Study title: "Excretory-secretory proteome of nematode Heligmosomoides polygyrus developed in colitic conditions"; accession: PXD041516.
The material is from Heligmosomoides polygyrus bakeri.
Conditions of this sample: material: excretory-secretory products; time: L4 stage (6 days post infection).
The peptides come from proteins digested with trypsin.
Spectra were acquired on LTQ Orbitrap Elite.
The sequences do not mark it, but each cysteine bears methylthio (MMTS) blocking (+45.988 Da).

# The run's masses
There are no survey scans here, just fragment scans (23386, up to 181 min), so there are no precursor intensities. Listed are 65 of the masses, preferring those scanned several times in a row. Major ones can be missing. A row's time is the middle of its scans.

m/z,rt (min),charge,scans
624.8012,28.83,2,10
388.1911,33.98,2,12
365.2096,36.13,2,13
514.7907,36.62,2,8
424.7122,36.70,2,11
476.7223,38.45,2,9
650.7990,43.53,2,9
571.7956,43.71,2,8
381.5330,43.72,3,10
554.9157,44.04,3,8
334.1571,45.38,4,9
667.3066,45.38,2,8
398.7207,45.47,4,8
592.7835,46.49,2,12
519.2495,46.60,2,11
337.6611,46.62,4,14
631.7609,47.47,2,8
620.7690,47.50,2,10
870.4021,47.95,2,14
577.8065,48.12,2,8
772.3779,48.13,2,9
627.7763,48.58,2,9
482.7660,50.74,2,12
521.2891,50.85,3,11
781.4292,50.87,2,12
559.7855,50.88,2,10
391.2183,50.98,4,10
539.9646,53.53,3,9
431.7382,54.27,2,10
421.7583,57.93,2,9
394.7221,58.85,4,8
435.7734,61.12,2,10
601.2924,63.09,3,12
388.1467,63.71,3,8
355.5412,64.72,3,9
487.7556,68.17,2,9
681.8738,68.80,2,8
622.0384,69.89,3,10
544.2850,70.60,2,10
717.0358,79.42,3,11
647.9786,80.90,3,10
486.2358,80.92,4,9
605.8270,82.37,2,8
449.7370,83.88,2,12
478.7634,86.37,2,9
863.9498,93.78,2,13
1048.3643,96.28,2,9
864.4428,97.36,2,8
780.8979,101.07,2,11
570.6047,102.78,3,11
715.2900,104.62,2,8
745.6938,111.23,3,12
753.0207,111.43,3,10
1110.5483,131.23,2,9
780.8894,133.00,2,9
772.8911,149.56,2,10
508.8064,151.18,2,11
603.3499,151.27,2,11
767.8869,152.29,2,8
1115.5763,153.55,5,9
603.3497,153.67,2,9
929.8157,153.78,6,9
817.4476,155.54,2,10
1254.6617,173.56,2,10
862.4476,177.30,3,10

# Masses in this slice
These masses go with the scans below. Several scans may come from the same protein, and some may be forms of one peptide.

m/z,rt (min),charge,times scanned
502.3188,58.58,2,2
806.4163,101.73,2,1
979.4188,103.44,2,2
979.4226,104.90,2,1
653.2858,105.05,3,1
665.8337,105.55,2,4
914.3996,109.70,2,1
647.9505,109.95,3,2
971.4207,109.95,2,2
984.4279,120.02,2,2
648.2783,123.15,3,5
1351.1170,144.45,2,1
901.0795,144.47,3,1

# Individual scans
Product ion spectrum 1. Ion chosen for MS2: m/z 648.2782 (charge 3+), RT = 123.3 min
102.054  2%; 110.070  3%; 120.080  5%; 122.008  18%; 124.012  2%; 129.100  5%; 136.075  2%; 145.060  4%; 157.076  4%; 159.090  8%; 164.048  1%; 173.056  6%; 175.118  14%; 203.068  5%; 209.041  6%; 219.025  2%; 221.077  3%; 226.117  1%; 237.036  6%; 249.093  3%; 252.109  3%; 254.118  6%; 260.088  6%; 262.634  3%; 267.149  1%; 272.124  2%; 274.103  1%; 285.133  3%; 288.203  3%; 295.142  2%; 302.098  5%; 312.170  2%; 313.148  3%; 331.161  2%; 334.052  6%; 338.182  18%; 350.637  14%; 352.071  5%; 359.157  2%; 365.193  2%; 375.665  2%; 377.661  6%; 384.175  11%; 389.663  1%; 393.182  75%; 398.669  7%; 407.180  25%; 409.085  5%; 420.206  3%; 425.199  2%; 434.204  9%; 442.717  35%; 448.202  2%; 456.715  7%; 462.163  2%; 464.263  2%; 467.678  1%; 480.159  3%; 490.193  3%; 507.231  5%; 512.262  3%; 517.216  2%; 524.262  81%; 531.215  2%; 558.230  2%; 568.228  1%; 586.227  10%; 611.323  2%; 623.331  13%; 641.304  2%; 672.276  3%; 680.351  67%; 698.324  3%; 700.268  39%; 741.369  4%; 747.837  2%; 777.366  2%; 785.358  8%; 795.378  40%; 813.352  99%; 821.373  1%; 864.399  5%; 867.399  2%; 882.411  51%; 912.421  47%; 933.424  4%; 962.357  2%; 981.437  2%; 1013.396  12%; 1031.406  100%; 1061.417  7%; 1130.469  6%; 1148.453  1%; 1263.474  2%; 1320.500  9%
Labelled peaks:
1031.406 y(8)
813.352 b(7)
524.262 y(3)
680.351 y(5)
882.411 y(7)
912.421 b(8)
795.378 y(6)
700.268 b(6)
407.180 b(7)^2
338.182 y(2)
175.118 y(1)
350.637 b(6)^2
623.331 y(4)
1013.396 y(8)-18
586.227 b(5)
1320.500 b(12)
159.090 immonium W
785.358 a(7)
1061.417 b(9)
398.669 b(7)-17^2
456.715 b(8)^2
209.041 int CS-28
173.056 b(2)
237.036 int CS
254.118 y(3)-17^2
1130.469 y(9)
260.088 int SDG
864.399 y(7)-18
507.231 y(3)-17
409.085 int CSDG
302.098 b(3)
120.080 immonium F
145.060 a(2)
110.070 immonium H
285.133 int FH
512.262 int FHNL
252.109 int HN
262.634 y(3)^2
672.276 a(6)
558.230 a(5)
312.170 y(4)^2
219.025 int CS-18
102.054 immonium E
777.366 y(6)-18
365.193 int HNL
531.215 b(9)^2
1263.474 b(11)
747.837 y(12)^2
359.157 int SDGV
464.263 int HNLV
136.075 immonium Y
448.202 b(8)-17^2
272.124 int DGV
1148.453 b(10)
821.373 y(13)^2
274.103 a(3)
Sequence: N(deam)GEFHNLVCSDGVWYR - 99%
From: Sushi domain-containing protein (HPBE_LOCUS14078, A0A183FZB9)

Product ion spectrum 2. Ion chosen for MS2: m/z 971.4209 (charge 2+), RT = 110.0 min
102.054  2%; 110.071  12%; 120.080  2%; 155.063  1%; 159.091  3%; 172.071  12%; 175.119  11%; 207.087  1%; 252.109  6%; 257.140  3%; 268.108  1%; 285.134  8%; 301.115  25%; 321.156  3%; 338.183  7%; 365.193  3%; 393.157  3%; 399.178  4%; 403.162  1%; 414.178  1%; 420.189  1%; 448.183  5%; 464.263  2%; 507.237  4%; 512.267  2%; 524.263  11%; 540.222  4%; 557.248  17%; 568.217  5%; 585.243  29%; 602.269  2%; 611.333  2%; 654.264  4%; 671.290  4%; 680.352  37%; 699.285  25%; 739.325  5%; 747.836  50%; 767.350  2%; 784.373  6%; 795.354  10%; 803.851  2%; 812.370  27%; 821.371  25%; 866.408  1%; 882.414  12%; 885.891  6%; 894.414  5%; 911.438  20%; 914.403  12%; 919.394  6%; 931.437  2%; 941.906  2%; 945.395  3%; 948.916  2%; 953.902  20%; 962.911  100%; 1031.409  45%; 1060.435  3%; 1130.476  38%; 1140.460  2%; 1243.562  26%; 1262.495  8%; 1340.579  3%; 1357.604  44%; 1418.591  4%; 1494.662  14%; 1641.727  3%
Relative to scan 1, this peptide measures about 0.99 Da lighter. Recurring here: that scan's y(2), y(3), y(5), y(7), y(8), y(9), y(12)^2 and y(13)^2. Shifted by that mass: that scan's b(2) to 172.071, b(3) to 301.115, b(5) to 585.243, b(6) to 699.285, b(7) to 812.370.
Labelled peaks:
962.911 parent-17^2
747.836 y(12)^2
1031.409 y(8)
1357.604 y(11)
1130.476 y(9)
680.352 y(5)
585.243 b(5)
812.370 b(7)
1243.562 y(10)
301.115 b(3)
699.285 b(6)
821.371 y(13)^2
911.438 b(8)
557.248 a(5)
1494.662 y(12)
110.071 immonium H
914.403 y(15)^2
882.414 y(7)
172.071 b(2)
524.263 y(3)
175.119 y(1)
1262.495 b(11)
285.134 int FH
338.183 y(2)
784.373 a(7)
252.109 int HN
885.891 y(14)^2
894.414 b(8)-17
739.325 y(12)-17^2
448.183 b(4)
568.217 b(5)-17
1418.591 b(13)
399.178 int FHN
507.237 y(3)-17
671.290 a(6)
1641.727 y(13)
257.140 int FH-28
159.091 immonium W
365.193 int HNL
321.156 y(2)-17
1060.435 b(9)
1340.579 y(11)-17
464.263 int HNLV
102.054 immonium E
120.080 immonium F
414.178 int EFH
420.189 a(4)
Sequence: NGEFHNLVCSDGVWYR - 99%
From: Sushi domain-containing protein (HPBE_LOCUS14078, A0A183FZB9)

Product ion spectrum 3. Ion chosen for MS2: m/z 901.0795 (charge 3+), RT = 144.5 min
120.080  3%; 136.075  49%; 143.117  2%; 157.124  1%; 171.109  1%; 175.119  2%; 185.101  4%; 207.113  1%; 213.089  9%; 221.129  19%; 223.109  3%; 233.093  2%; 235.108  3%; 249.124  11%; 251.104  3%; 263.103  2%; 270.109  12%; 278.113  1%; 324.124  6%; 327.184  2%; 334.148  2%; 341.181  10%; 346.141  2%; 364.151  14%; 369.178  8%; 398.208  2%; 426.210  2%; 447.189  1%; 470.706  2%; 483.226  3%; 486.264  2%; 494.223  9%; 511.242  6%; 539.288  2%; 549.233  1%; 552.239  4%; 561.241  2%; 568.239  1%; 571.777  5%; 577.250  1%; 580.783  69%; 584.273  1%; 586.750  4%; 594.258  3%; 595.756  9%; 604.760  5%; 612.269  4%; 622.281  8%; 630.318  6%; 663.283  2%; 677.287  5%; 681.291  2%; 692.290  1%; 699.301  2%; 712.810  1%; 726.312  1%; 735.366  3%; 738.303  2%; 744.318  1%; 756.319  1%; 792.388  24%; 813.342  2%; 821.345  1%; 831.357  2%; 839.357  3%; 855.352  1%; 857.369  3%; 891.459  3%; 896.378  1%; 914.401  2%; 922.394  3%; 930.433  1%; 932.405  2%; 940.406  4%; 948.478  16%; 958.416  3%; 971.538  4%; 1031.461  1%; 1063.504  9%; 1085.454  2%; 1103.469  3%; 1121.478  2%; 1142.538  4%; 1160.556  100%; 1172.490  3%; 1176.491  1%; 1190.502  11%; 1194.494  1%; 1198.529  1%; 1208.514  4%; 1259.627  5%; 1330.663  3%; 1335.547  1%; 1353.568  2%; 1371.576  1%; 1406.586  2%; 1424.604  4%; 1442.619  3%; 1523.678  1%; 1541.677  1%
Labelled peaks:
1160.556 y(11)
580.783 y(11)^2
136.075 immonium Y
792.388 y(7)
221.129 a(2)
948.478 y(9)
364.151 b(3)
270.109 int PDG
1190.502 b(11)-18
249.124 b(2)
1063.504 y(10)
213.089 int PD
494.223 y(4)
369.178 int VPDG
622.281 y(5)
630.318 y(12)^2
1259.627 y(12)
571.777 y(11)-18^2
940.406 b(9)-18
1142.538 y(11)-18
1208.514 b(11)
612.269 b(5)
1424.604 b(13)-18
735.366 y(6)
1103.469 b(10)-18
1442.619 b(13)
251.104 int YS
235.108 int YA
839.357 b(8)-18
120.080 immonium F
857.369 b(8)
958.416 b(9)
594.258 b(5)-18
1330.663 y(13)
891.459 y(8)
223.109 int YS-28
1121.478 b(10)
175.119 y(1)
681.291 b(6)-18
539.288 int PDGVGL
1353.568 b(12)-18
263.103 int FD
233.093 int YS-18
699.301 b(6)
346.141 b(3)-18
1541.677 b(14)
756.319 b(7)
1523.678 b(14)-18
1371.576 b(12)
584.273 a(5)
207.113 int YA-28
Sequence: TFDFTSGTTYSYAVPDGVGLQGICR - 99%
From: Sushi domain-containing protein (HPBE_LOCUS14078, A0A183FZB9)

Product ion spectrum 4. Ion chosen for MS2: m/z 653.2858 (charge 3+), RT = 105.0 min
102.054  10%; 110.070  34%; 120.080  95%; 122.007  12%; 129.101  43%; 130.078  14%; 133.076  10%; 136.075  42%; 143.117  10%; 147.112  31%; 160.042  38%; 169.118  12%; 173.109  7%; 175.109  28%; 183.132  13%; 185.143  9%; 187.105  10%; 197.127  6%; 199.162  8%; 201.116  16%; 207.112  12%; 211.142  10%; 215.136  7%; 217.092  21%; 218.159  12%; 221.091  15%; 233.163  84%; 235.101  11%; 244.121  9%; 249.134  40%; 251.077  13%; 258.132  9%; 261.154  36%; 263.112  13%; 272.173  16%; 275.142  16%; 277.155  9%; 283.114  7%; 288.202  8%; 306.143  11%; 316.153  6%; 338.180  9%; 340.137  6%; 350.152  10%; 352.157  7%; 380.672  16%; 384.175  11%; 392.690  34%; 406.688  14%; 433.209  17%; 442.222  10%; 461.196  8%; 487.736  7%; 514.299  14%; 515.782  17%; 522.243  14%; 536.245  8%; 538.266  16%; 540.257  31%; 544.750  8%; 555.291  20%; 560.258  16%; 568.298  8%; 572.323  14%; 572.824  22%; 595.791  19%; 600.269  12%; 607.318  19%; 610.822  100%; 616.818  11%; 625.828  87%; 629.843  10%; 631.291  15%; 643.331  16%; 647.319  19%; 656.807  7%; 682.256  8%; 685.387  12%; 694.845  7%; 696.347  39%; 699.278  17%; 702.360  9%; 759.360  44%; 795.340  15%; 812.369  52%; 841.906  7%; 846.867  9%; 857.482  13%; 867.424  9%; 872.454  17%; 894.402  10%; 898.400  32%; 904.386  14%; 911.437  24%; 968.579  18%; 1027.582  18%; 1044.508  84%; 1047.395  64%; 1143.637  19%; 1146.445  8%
Labelled peaks:
120.080 immonium F
1047.395 y(8)
812.369 b(7)
136.075 immonium Y
696.347 y(5)
110.070 immonium H
898.400 y(7)
540.257 y(3)
911.437 b(8)
699.278 b(6)
795.340 b(7)-17
406.688 b(7)^2
522.243 y(3)-18
350.152 b(6)^2
102.054 immonium E
894.402 b(8)-17
338.180 y(2)
682.256 b(6)-17
Sequence: NGEFHNLVCSDGVW(ox)YR - 40%
From: Sushi domain-containing protein (HPBE_LOCUS14078, A0A183FZB9), if the peptide is right

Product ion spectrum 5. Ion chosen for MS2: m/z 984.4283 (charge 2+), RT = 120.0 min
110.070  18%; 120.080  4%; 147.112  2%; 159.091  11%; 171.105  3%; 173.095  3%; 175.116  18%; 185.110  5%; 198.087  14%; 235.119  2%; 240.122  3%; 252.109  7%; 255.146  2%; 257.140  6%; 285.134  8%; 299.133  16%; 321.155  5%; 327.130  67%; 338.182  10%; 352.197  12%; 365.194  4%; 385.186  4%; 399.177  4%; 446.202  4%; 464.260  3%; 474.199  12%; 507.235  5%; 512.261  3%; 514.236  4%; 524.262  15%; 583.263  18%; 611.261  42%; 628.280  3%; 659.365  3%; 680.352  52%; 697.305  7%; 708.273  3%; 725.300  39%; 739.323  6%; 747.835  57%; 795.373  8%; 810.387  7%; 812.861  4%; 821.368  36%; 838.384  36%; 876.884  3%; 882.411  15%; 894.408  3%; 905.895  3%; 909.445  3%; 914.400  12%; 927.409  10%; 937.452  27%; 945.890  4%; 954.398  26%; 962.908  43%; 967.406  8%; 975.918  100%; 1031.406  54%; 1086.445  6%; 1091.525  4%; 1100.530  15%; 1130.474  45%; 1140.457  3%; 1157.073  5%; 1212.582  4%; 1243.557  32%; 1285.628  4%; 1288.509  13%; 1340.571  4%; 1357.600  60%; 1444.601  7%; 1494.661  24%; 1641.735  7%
Against scan 2, this peptide measures about 26.01 Da heavier. Shared peaks include scan 2's y(9), y(10), y(11), y(12), y(12)^2, y(13), y(13)^2 and y(15)^2. Shifted by that mass: scan 2's b(2) to 198.087, b(3) to 327.130, b(4) to 474.199, b(5) to 611.261, b(6) to 725.300.
Labelled peaks:
975.918 parent-17^2
327.130 b(3)
1357.600 y(11)
747.835 y(12)^2
1031.406 y(8)
680.352 y(5)
1130.474 y(9)
611.261 b(5)
725.300 b(6)
821.368 y(13)^2
838.384 b(7)
1243.557 y(10)
937.452 b(8)
1494.661 y(12)
110.070 immonium H
583.263 a(5)
299.133 a(3)
524.262 y(3)
882.411 y(7)
198.087 b(2)
1288.509 b(11)
914.400 y(15)^2
474.199 b(4)
159.091 immonium W
338.182 y(2)
285.134 int FH
795.373 y(6)
697.305 a(6)
252.109 int HN
1444.601 b(13)
1641.735 y(13)
810.387 a(7)
1086.445 b(9)
739.323 y(12)-17^2
257.140 int FH-28
507.235 y(3)-17
321.155 y(2)-17
1340.571 y(11)-17
812.861 y(13)-17^2
120.080 immonium F
365.194 int HNL
446.202 a(4)
399.177 int FHN
905.895 y(15)-17^2
876.884 y(14)-18^2
464.260 int HNLV
512.261 int FHNL
708.273 b(6)-17
Sequence: (+26)-NGEFHNLVCSDGVWYR - 85%
From: Sushi domain-containing protein (HPBE_LOCUS14078, A0A183FZB9)

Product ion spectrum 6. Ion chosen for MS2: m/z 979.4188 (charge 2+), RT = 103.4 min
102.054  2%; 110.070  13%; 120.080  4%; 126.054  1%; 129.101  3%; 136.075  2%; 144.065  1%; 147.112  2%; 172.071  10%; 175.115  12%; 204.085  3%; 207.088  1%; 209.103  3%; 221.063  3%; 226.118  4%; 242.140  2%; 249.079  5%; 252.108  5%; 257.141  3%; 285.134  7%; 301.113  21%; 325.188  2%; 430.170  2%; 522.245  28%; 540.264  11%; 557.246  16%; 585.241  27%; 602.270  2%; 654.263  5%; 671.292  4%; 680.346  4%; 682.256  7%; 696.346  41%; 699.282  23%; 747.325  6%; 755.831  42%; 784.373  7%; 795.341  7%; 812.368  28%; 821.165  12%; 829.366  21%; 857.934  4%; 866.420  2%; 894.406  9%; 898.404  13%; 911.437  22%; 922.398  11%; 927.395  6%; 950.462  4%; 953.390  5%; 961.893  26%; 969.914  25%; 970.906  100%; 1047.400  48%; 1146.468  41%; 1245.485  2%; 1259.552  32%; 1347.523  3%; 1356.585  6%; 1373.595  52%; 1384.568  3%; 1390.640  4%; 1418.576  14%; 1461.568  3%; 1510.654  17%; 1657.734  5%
Relative to scan 2, the neutral mass is about 16.00 Da heavier. Shared peaks include scan 2's b(2), b(3), b(5), b(6), b(7), b(8) and b(13). Moved by the same mass: that scan's y(5) to 696.346, y(7) to 898.404, y(8) to 1047.400, y(9) to 1146.468, y(10) to 1259.552.
Labelled peaks:
970.906 parent-17^2
1373.595 y(11)
1047.400 y(8)
755.831 y(12)^2
1146.468 y(9)
696.346 y(5)
1259.552 y(10)
522.245 y(3)-18
812.368 b(7)
585.241 b(5)
699.282 b(6)
911.437 b(8)
829.366 y(13)^2
301.113 b(3)
1510.654 y(12)
557.246 a(5)
1418.576 b(13)
898.404 y(7)
110.070 immonium H
922.398 y(15)^2
172.071 b(2)
894.406 b(8)-17
795.341 b(7)-17
682.256 b(6)-17
784.373 a(7)
285.134 int FH
747.325 y(12)-17^2
252.108 int HN
1657.734 y(13)
120.080 immonium F
671.292 a(6)
257.141 int FH-28
102.054 immonium E
136.075 immonium Y
430.170 b(4)-18
Sequence: NGEFHNLVCSDGVW(ox)YR - 75%
From: Sushi domain-containing protein (HPBE_LOCUS14078, A0A183FZB9), if the peptide is right

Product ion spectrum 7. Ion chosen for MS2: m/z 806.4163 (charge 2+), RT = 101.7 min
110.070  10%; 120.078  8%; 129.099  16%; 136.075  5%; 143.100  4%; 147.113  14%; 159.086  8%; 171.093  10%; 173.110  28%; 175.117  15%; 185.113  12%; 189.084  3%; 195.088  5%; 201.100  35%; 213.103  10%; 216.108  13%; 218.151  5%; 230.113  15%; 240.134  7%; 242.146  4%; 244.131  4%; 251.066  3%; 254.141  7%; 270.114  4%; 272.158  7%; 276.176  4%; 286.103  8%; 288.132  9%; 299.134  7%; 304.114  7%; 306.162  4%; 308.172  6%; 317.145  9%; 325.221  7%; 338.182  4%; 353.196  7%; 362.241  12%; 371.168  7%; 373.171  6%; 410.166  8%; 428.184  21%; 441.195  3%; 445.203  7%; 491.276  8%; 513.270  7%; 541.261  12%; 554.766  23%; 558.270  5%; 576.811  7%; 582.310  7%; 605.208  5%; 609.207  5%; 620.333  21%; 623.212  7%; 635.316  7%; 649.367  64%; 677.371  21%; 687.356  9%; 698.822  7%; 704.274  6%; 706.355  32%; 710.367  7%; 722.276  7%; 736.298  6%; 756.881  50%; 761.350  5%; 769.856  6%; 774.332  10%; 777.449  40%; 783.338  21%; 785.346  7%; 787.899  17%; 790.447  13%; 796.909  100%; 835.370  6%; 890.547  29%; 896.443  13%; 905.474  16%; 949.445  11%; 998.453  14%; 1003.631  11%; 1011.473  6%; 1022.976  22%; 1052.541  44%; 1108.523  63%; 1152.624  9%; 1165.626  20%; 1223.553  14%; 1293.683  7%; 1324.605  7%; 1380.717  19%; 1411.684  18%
Labelled peaks:
649.367 y(5)
756.881 y(13)^2
777.449 y(6)
706.355 y(12)^2
890.547 y(7)
620.333 y(10)^2
1411.684 y(12)
175.117 y(1)
1003.631 y(8)
1152.624 y(9)
722.276 b(7)
576.811 y(9)^2
240.134 b(3)-18
835.370 b(8)
373.171 b(4)
704.274 b(7)-18
609.207 b(6)
136.075 immonium Y
Sequence: VTGDSCLLKPYLTR - 99%
From: Sushi domain-containing protein (HPBE_LOCUS14078, A0A183FZB9)

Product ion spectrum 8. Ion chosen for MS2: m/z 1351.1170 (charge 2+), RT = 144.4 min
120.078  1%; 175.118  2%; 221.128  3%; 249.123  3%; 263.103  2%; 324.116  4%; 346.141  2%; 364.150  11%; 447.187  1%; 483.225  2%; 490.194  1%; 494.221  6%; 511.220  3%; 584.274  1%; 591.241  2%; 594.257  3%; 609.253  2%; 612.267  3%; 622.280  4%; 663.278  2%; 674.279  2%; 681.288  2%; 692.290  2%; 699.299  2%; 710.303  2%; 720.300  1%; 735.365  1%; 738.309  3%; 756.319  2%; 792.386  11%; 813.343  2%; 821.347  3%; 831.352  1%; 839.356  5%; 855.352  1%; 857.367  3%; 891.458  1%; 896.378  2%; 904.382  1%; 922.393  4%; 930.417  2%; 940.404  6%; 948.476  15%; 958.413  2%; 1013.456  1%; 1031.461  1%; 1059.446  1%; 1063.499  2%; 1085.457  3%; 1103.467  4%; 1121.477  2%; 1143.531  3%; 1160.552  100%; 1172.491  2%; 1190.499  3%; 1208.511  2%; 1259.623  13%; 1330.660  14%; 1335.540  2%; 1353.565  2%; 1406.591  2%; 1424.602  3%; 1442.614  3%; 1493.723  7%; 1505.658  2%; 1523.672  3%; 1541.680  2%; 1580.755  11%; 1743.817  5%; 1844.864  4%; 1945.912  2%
The same neutral mass as scan 3, at another charge and at about the same time. Shared peaks include scan 3's y(6), y(7), y(8), y(9), y(10), y(11), y(12) and y(13).
Labelled peaks:
1160.552 y(11)
948.476 y(9)
1330.660 y(13)
1259.623 y(12)
364.150 b(3)
1580.755 y(15)
792.386 y(7)
1493.723 y(14)
494.221 y(4)
940.404 b(9)-18
1743.817 y(16)
839.356 b(8)-18
1844.864 y(17)
1103.467 b(10)-18
622.280 y(5)
324.116 y(2)
594.257 b(5)-18
1424.602 b(13)-18
612.267 b(5)
857.367 b(8)
738.309 b(7)-18
221.128 a(2)
249.123 b(2)
511.220 b(4)
1442.614 b(13)
1523.672 b(14)-18
1143.531 y(11)-17
1190.499 b(11)-18
1353.565 b(12)-18
756.319 b(7)
681.288 b(6)-18
958.413 b(9)
1121.477 b(10)
1541.680 b(14)
483.225 a(4)
1063.499 y(10)
930.417 a(9)
346.141 b(3)-18
699.299 b(6)
1208.511 b(11)
1945.912 y(18)
263.103 int FD
175.118 y(1)
735.365 y(6)
120.078 immonium F
891.458 y(8)
584.274 a(5)
Sequence: TFDFTSGTTYSYAVPDGVGLQGICR - 99%
From: Sushi domain-containing protein (HPBE_LOCUS14078, A0A183FZB9)

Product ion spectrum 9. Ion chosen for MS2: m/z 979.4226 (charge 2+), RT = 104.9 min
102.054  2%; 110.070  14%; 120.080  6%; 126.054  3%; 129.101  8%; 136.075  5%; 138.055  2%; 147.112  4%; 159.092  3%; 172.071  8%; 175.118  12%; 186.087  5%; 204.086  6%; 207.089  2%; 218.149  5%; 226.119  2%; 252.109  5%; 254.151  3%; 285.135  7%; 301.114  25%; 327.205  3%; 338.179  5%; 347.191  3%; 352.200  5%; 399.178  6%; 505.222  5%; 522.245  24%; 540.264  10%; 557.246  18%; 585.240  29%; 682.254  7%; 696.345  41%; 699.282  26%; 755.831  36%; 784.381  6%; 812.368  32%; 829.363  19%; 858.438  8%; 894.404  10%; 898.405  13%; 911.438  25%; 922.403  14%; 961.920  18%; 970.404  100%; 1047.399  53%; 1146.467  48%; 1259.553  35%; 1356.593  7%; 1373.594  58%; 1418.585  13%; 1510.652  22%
Against scan 2, this peptide measures about 16.00 Da heavier. The peaks in common include scan 2's b(3), b(5), b(6), b(7), b(8), b(13), y(1) and y(2). Moved by the same mass: scan 2's y(5) to 696.345, y(7) to 898.405, y(8) to 1047.399, y(9) to 1146.467, y(10) to 1259.553.
Labelled peaks:
970.404 parent-18^2
1373.594 y(11)
1047.399 y(8)
1146.467 y(9)
696.345 y(5)
755.831 y(12)^2
1259.553 y(10)
812.368 b(7)
585.240 b(5)
699.282 b(6)
301.114 b(3)
911.438 b(8)
522.245 y(3)-18
1510.652 y(12)
829.363 y(13)^2
557.246 a(5)
922.403 y(15)^2
110.070 immonium H
1418.585 b(13)
898.405 y(7)
175.118 y(1)
894.404 b(8)-17
172.071 b(2)
682.254 b(6)-17
285.135 int FH
120.080 immonium F
399.178 int FHN
136.075 immonium Y
252.109 int HN
338.179 y(2)
327.205 int NLV
159.092 immonium W
102.054 immonium E
Sequence: NGEFHNLVCSDGVW(ox)YR - 90%
From: Sushi domain-containing protein (HPBE_LOCUS14078, A0A183FZB9)

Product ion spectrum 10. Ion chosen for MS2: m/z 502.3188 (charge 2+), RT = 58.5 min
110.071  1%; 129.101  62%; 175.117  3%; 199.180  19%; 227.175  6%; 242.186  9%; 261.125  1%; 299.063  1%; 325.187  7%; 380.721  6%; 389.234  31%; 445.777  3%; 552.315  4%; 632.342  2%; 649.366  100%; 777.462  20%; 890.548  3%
Against scan 7, this peptide measures about 608.19 Da lighter. The peaks in common include scan 7's y(1), y(5), y(6) and y(7). Moved by the same mass: scan 7's b(8) to 227.175 (b(2) here).
Labelled peaks:
649.366 y(5)
389.234 y(6)^2
777.462 y(6)
199.180 a(2)
242.186 int LK
325.187 y(5)^2
380.721 y(6)-17^2
227.175 b(2)
552.315 y(4)
890.548 y(7)
175.117 y(1)
445.777 y(7)^2
632.342 y(5)-17
261.125 int PY
Sequence: LLKPYLTR - 99%
From: Sushi domain-containing protein (HPBE_LOCUS14078, A0A183FZB9)

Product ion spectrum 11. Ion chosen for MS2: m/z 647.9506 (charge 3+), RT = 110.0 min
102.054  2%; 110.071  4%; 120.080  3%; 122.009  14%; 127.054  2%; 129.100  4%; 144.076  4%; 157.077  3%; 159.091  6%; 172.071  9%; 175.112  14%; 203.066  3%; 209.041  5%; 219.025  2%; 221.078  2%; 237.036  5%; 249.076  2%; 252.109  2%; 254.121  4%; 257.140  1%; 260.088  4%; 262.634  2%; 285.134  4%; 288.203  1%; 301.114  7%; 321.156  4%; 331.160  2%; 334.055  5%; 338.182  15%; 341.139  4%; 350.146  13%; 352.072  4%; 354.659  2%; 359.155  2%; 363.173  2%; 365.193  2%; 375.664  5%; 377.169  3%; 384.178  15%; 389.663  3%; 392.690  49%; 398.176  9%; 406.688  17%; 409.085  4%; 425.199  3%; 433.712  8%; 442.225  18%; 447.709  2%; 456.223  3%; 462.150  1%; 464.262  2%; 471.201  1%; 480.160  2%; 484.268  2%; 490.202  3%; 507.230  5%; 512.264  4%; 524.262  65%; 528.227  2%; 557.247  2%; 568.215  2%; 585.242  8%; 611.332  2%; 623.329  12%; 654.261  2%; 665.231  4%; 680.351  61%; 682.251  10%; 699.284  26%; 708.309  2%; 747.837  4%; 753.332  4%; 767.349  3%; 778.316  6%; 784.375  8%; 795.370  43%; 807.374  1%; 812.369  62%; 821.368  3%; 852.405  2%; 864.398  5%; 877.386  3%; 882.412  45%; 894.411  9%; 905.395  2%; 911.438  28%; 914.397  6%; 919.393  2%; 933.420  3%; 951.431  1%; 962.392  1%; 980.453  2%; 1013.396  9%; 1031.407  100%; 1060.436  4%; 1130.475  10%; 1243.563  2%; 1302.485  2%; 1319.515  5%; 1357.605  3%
The same neutral mass as scan 2, at another charge and at about the same time. Shared peaks include that scan's y(7), y(8), y(9), y(10), y(11), y(12)^2, y(13)^2 and y(15)^2.
Labelled peaks:
1031.407 y(8)
524.262 y(3)
812.369 b(7)
680.351 y(5)
882.412 y(7)
911.438 b(8)
699.284 b(6)
406.688 b(7)^2
338.182 y(2)
350.146 b(6)^2
623.329 y(4)
682.251 b(6)-17
1130.475 y(9)
894.411 b(8)-17
1013.396 y(8)-18
398.176 b(7)-17^2
172.071 b(2)
784.375 a(7)
585.242 b(5)
301.114 b(3)
159.091 immonium W
914.397 y(15)^2
1319.515 b(12)
507.230 y(3)-17
209.041 int CS-28
237.036 int CS
864.398 y(7)-18
260.088 int SDG
747.837 y(12)^2
1060.436 b(9)
409.085 int CSDG
285.134 int FH
254.121 y(3)-17^2
321.156 y(2)-17
341.139 b(6)-18^2
144.076 a(2)
110.071 immonium H
512.264 int FHNL
456.223 b(8)^2
821.368 y(13)^2
1357.605 y(11)
203.066 int SD
120.080 immonium F
1243.563 y(10)
252.109 int HN
262.634 y(3)^2
557.247 a(5)
447.709 b(8)-17^2
905.395 y(15)-18^2
568.215 b(5)-17
365.193 int HNL
464.262 int HNLV
1302.485 b(12)-17
359.155 int SDGV
219.025 int CS-18
102.054 immonium E
257.140 int FH-28
471.201 int GEFH
Sequence: NGEFHNLVCSDGVWYR - 99%
From: Sushi domain-containing protein (HPBE_LOCUS14078, A0A183FZB9)

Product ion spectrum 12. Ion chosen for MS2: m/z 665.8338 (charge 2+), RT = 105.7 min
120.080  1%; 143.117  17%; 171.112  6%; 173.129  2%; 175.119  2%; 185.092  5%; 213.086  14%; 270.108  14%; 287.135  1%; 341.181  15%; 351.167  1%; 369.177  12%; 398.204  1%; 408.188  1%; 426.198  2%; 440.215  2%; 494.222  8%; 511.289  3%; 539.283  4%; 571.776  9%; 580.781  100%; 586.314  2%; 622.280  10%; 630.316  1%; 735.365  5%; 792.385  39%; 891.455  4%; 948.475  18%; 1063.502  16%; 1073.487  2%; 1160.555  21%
Against scan 3, the neutral mass is about 1370.56 Da lighter. The peaks in common include scan 3's y(6), y(7), y(8), y(9), y(10), y(11), y(11)^2 and y(12)^2. Shifted by that mass: scan 3's b(14) to 171.112 (b(2) here).
Labelled peaks:
580.781 y(11)^2
792.385 y(7)
1160.555 y(11)
948.475 y(9)
143.117 a(2)
1063.502 y(10)
213.086 int PD
270.108 int PDG
369.177 int VPDG
622.280 y(5)
571.776 y(11)-18^2
494.222 y(4)
171.112 b(2)
735.365 y(6)
185.092 int PD-28
891.455 y(8)
539.283 b(6)
511.289 a(6)
426.198 int PDGVG
175.119 y(1)
440.215 b(5)
630.316 y(12)^2
Sequence: AVPDGVGLQGICR - 99%
From: Sushi domain-containing protein (HPBE_LOCUS14078, A0A183FZB9)

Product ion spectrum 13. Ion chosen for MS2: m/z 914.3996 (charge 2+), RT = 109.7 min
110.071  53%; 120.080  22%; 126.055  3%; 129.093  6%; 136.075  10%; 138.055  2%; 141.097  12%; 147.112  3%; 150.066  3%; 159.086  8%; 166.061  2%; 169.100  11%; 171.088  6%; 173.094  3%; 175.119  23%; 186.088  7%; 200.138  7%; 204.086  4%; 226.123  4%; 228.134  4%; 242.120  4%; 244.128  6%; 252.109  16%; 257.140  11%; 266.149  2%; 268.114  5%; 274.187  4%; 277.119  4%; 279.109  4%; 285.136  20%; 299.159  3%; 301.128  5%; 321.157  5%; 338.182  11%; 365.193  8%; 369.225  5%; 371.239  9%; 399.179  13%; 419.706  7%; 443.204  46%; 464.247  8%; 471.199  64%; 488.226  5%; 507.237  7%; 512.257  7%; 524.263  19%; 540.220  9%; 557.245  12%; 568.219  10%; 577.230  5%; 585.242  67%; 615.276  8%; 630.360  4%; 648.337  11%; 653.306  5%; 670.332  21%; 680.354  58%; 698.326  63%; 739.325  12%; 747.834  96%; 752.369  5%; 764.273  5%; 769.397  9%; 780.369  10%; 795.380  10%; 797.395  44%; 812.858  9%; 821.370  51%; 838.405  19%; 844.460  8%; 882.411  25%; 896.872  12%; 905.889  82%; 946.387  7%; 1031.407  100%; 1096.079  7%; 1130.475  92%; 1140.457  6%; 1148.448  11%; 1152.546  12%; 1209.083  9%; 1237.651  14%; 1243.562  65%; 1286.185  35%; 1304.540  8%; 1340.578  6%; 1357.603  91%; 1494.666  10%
Against scan 2, the neutral mass is about 114.04 Da lighter. Shared peaks include scan 2's y(7), y(8), y(9), y(10), y(11), y(12), y(12)^2 and y(13)^2. Shifted by that mass: that scan's b(5) to 471.199 (b(4) here), b(6) to 585.242 (b(5) here), b(7) to 698.326 (b(6) here), b(8) to 797.395 (b(7) here), b(9) to 946.387 (b(8) here).
Labelled peaks:
1031.407 y(8)
747.834 y(12)^2
1130.475 y(9)
1357.603 y(11)
905.889 parent-17^2
585.242 b(5)
1243.562 y(10)
471.199 b(4)
698.326 b(6)
680.354 y(5)
110.071 immonium H
821.370 y(13)^2
443.204 a(4)
797.395 b(7)
882.411 y(7)
175.119 y(1)
120.080 immonium F
670.332 a(6)
285.136 int FH
524.263 y(3)
252.109 int HN
399.179 int FHN
557.245 a(5)
739.325 y(12)-17^2
257.140 int FH-28
338.182 y(2)
1148.448 b(10)
568.219 b(5)-17
780.369 b(7)-17
795.380 y(6)
136.075 immonium Y
1494.666 y(12)
769.397 a(7)
812.858 y(13)-17^2
1304.540 b(12)
365.193 int HNL
946.387 b(8)
200.138 int NL-28
507.237 y(3)-17
1340.578 y(11)-17
321.157 y(2)-17
228.134 int NL
277.119 int EF
Sequence: GEFHNLVCSDGVWYR - 99%
From: Sushi domain-containing protein (HPBE_LOCUS14078, A0A183FZB9)

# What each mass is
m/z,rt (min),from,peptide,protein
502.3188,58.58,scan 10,LLKPYLTR,Sushi domain-containing protein (A0A183FZB9)
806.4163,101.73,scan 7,VTGDSCLLKPYLTR,Sushi domain-containing protein (A0A183FZB9)
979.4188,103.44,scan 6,NGEFHNLVCSDGVW(ox)YR (uncertain),"Sushi domain-containing protein (A0A183FZB9), if the peptide is right"
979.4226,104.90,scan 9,NGEFHNLVCSDGVW(ox)YR,Sushi domain-containing protein (A0A183FZB9)
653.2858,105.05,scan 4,NGEFHNLVCSDGVW(ox)YR (only a guess),"Sushi domain-containing protein (A0A183FZB9), if the peptide is right"
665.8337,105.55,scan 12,AVPDGVGLQGICR,Sushi domain-containing protein (A0A183FZB9)
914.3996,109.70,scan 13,GEFHNLVCSDGVWYR,Sushi domain-containing protein (A0A183FZB9)
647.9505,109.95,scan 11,NGEFHNLVCSDGVWYR,Sushi domain-containing protein (A0A183FZB9)
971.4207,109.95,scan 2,NGEFHNLVCSDGVWYR,Sushi domain-containing protein (A0A183FZB9)
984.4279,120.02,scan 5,(+26)-NGEFHNLVCSDGVWYR,Sushi domain-containing protein (A0A183FZB9)
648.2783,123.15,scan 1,N(deam)GEFHNLVCSDGVWYR,Sushi domain-containing protein (A0A183FZB9)
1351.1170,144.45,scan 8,TFDFTSGTTYSYAVPDGVGLQGICR,Sushi domain-containing protein (A0A183FZB9)
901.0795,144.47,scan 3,TFDFTSGTTYSYAVPDGVGLQGICR,Sushi domain-containing protein (A0A183FZB9)

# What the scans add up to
- Scans 1, 2, 3, 5, 7, 8, 9, 10, 11, 12 and 13: 6 peptides of Sushi domain-containing protein (HPBE_LOCUS14078, A0A183FZB9). These scans cover residues 19-32 and 37-77 of its 91 residues. Scans 4 and 6 may belong here too.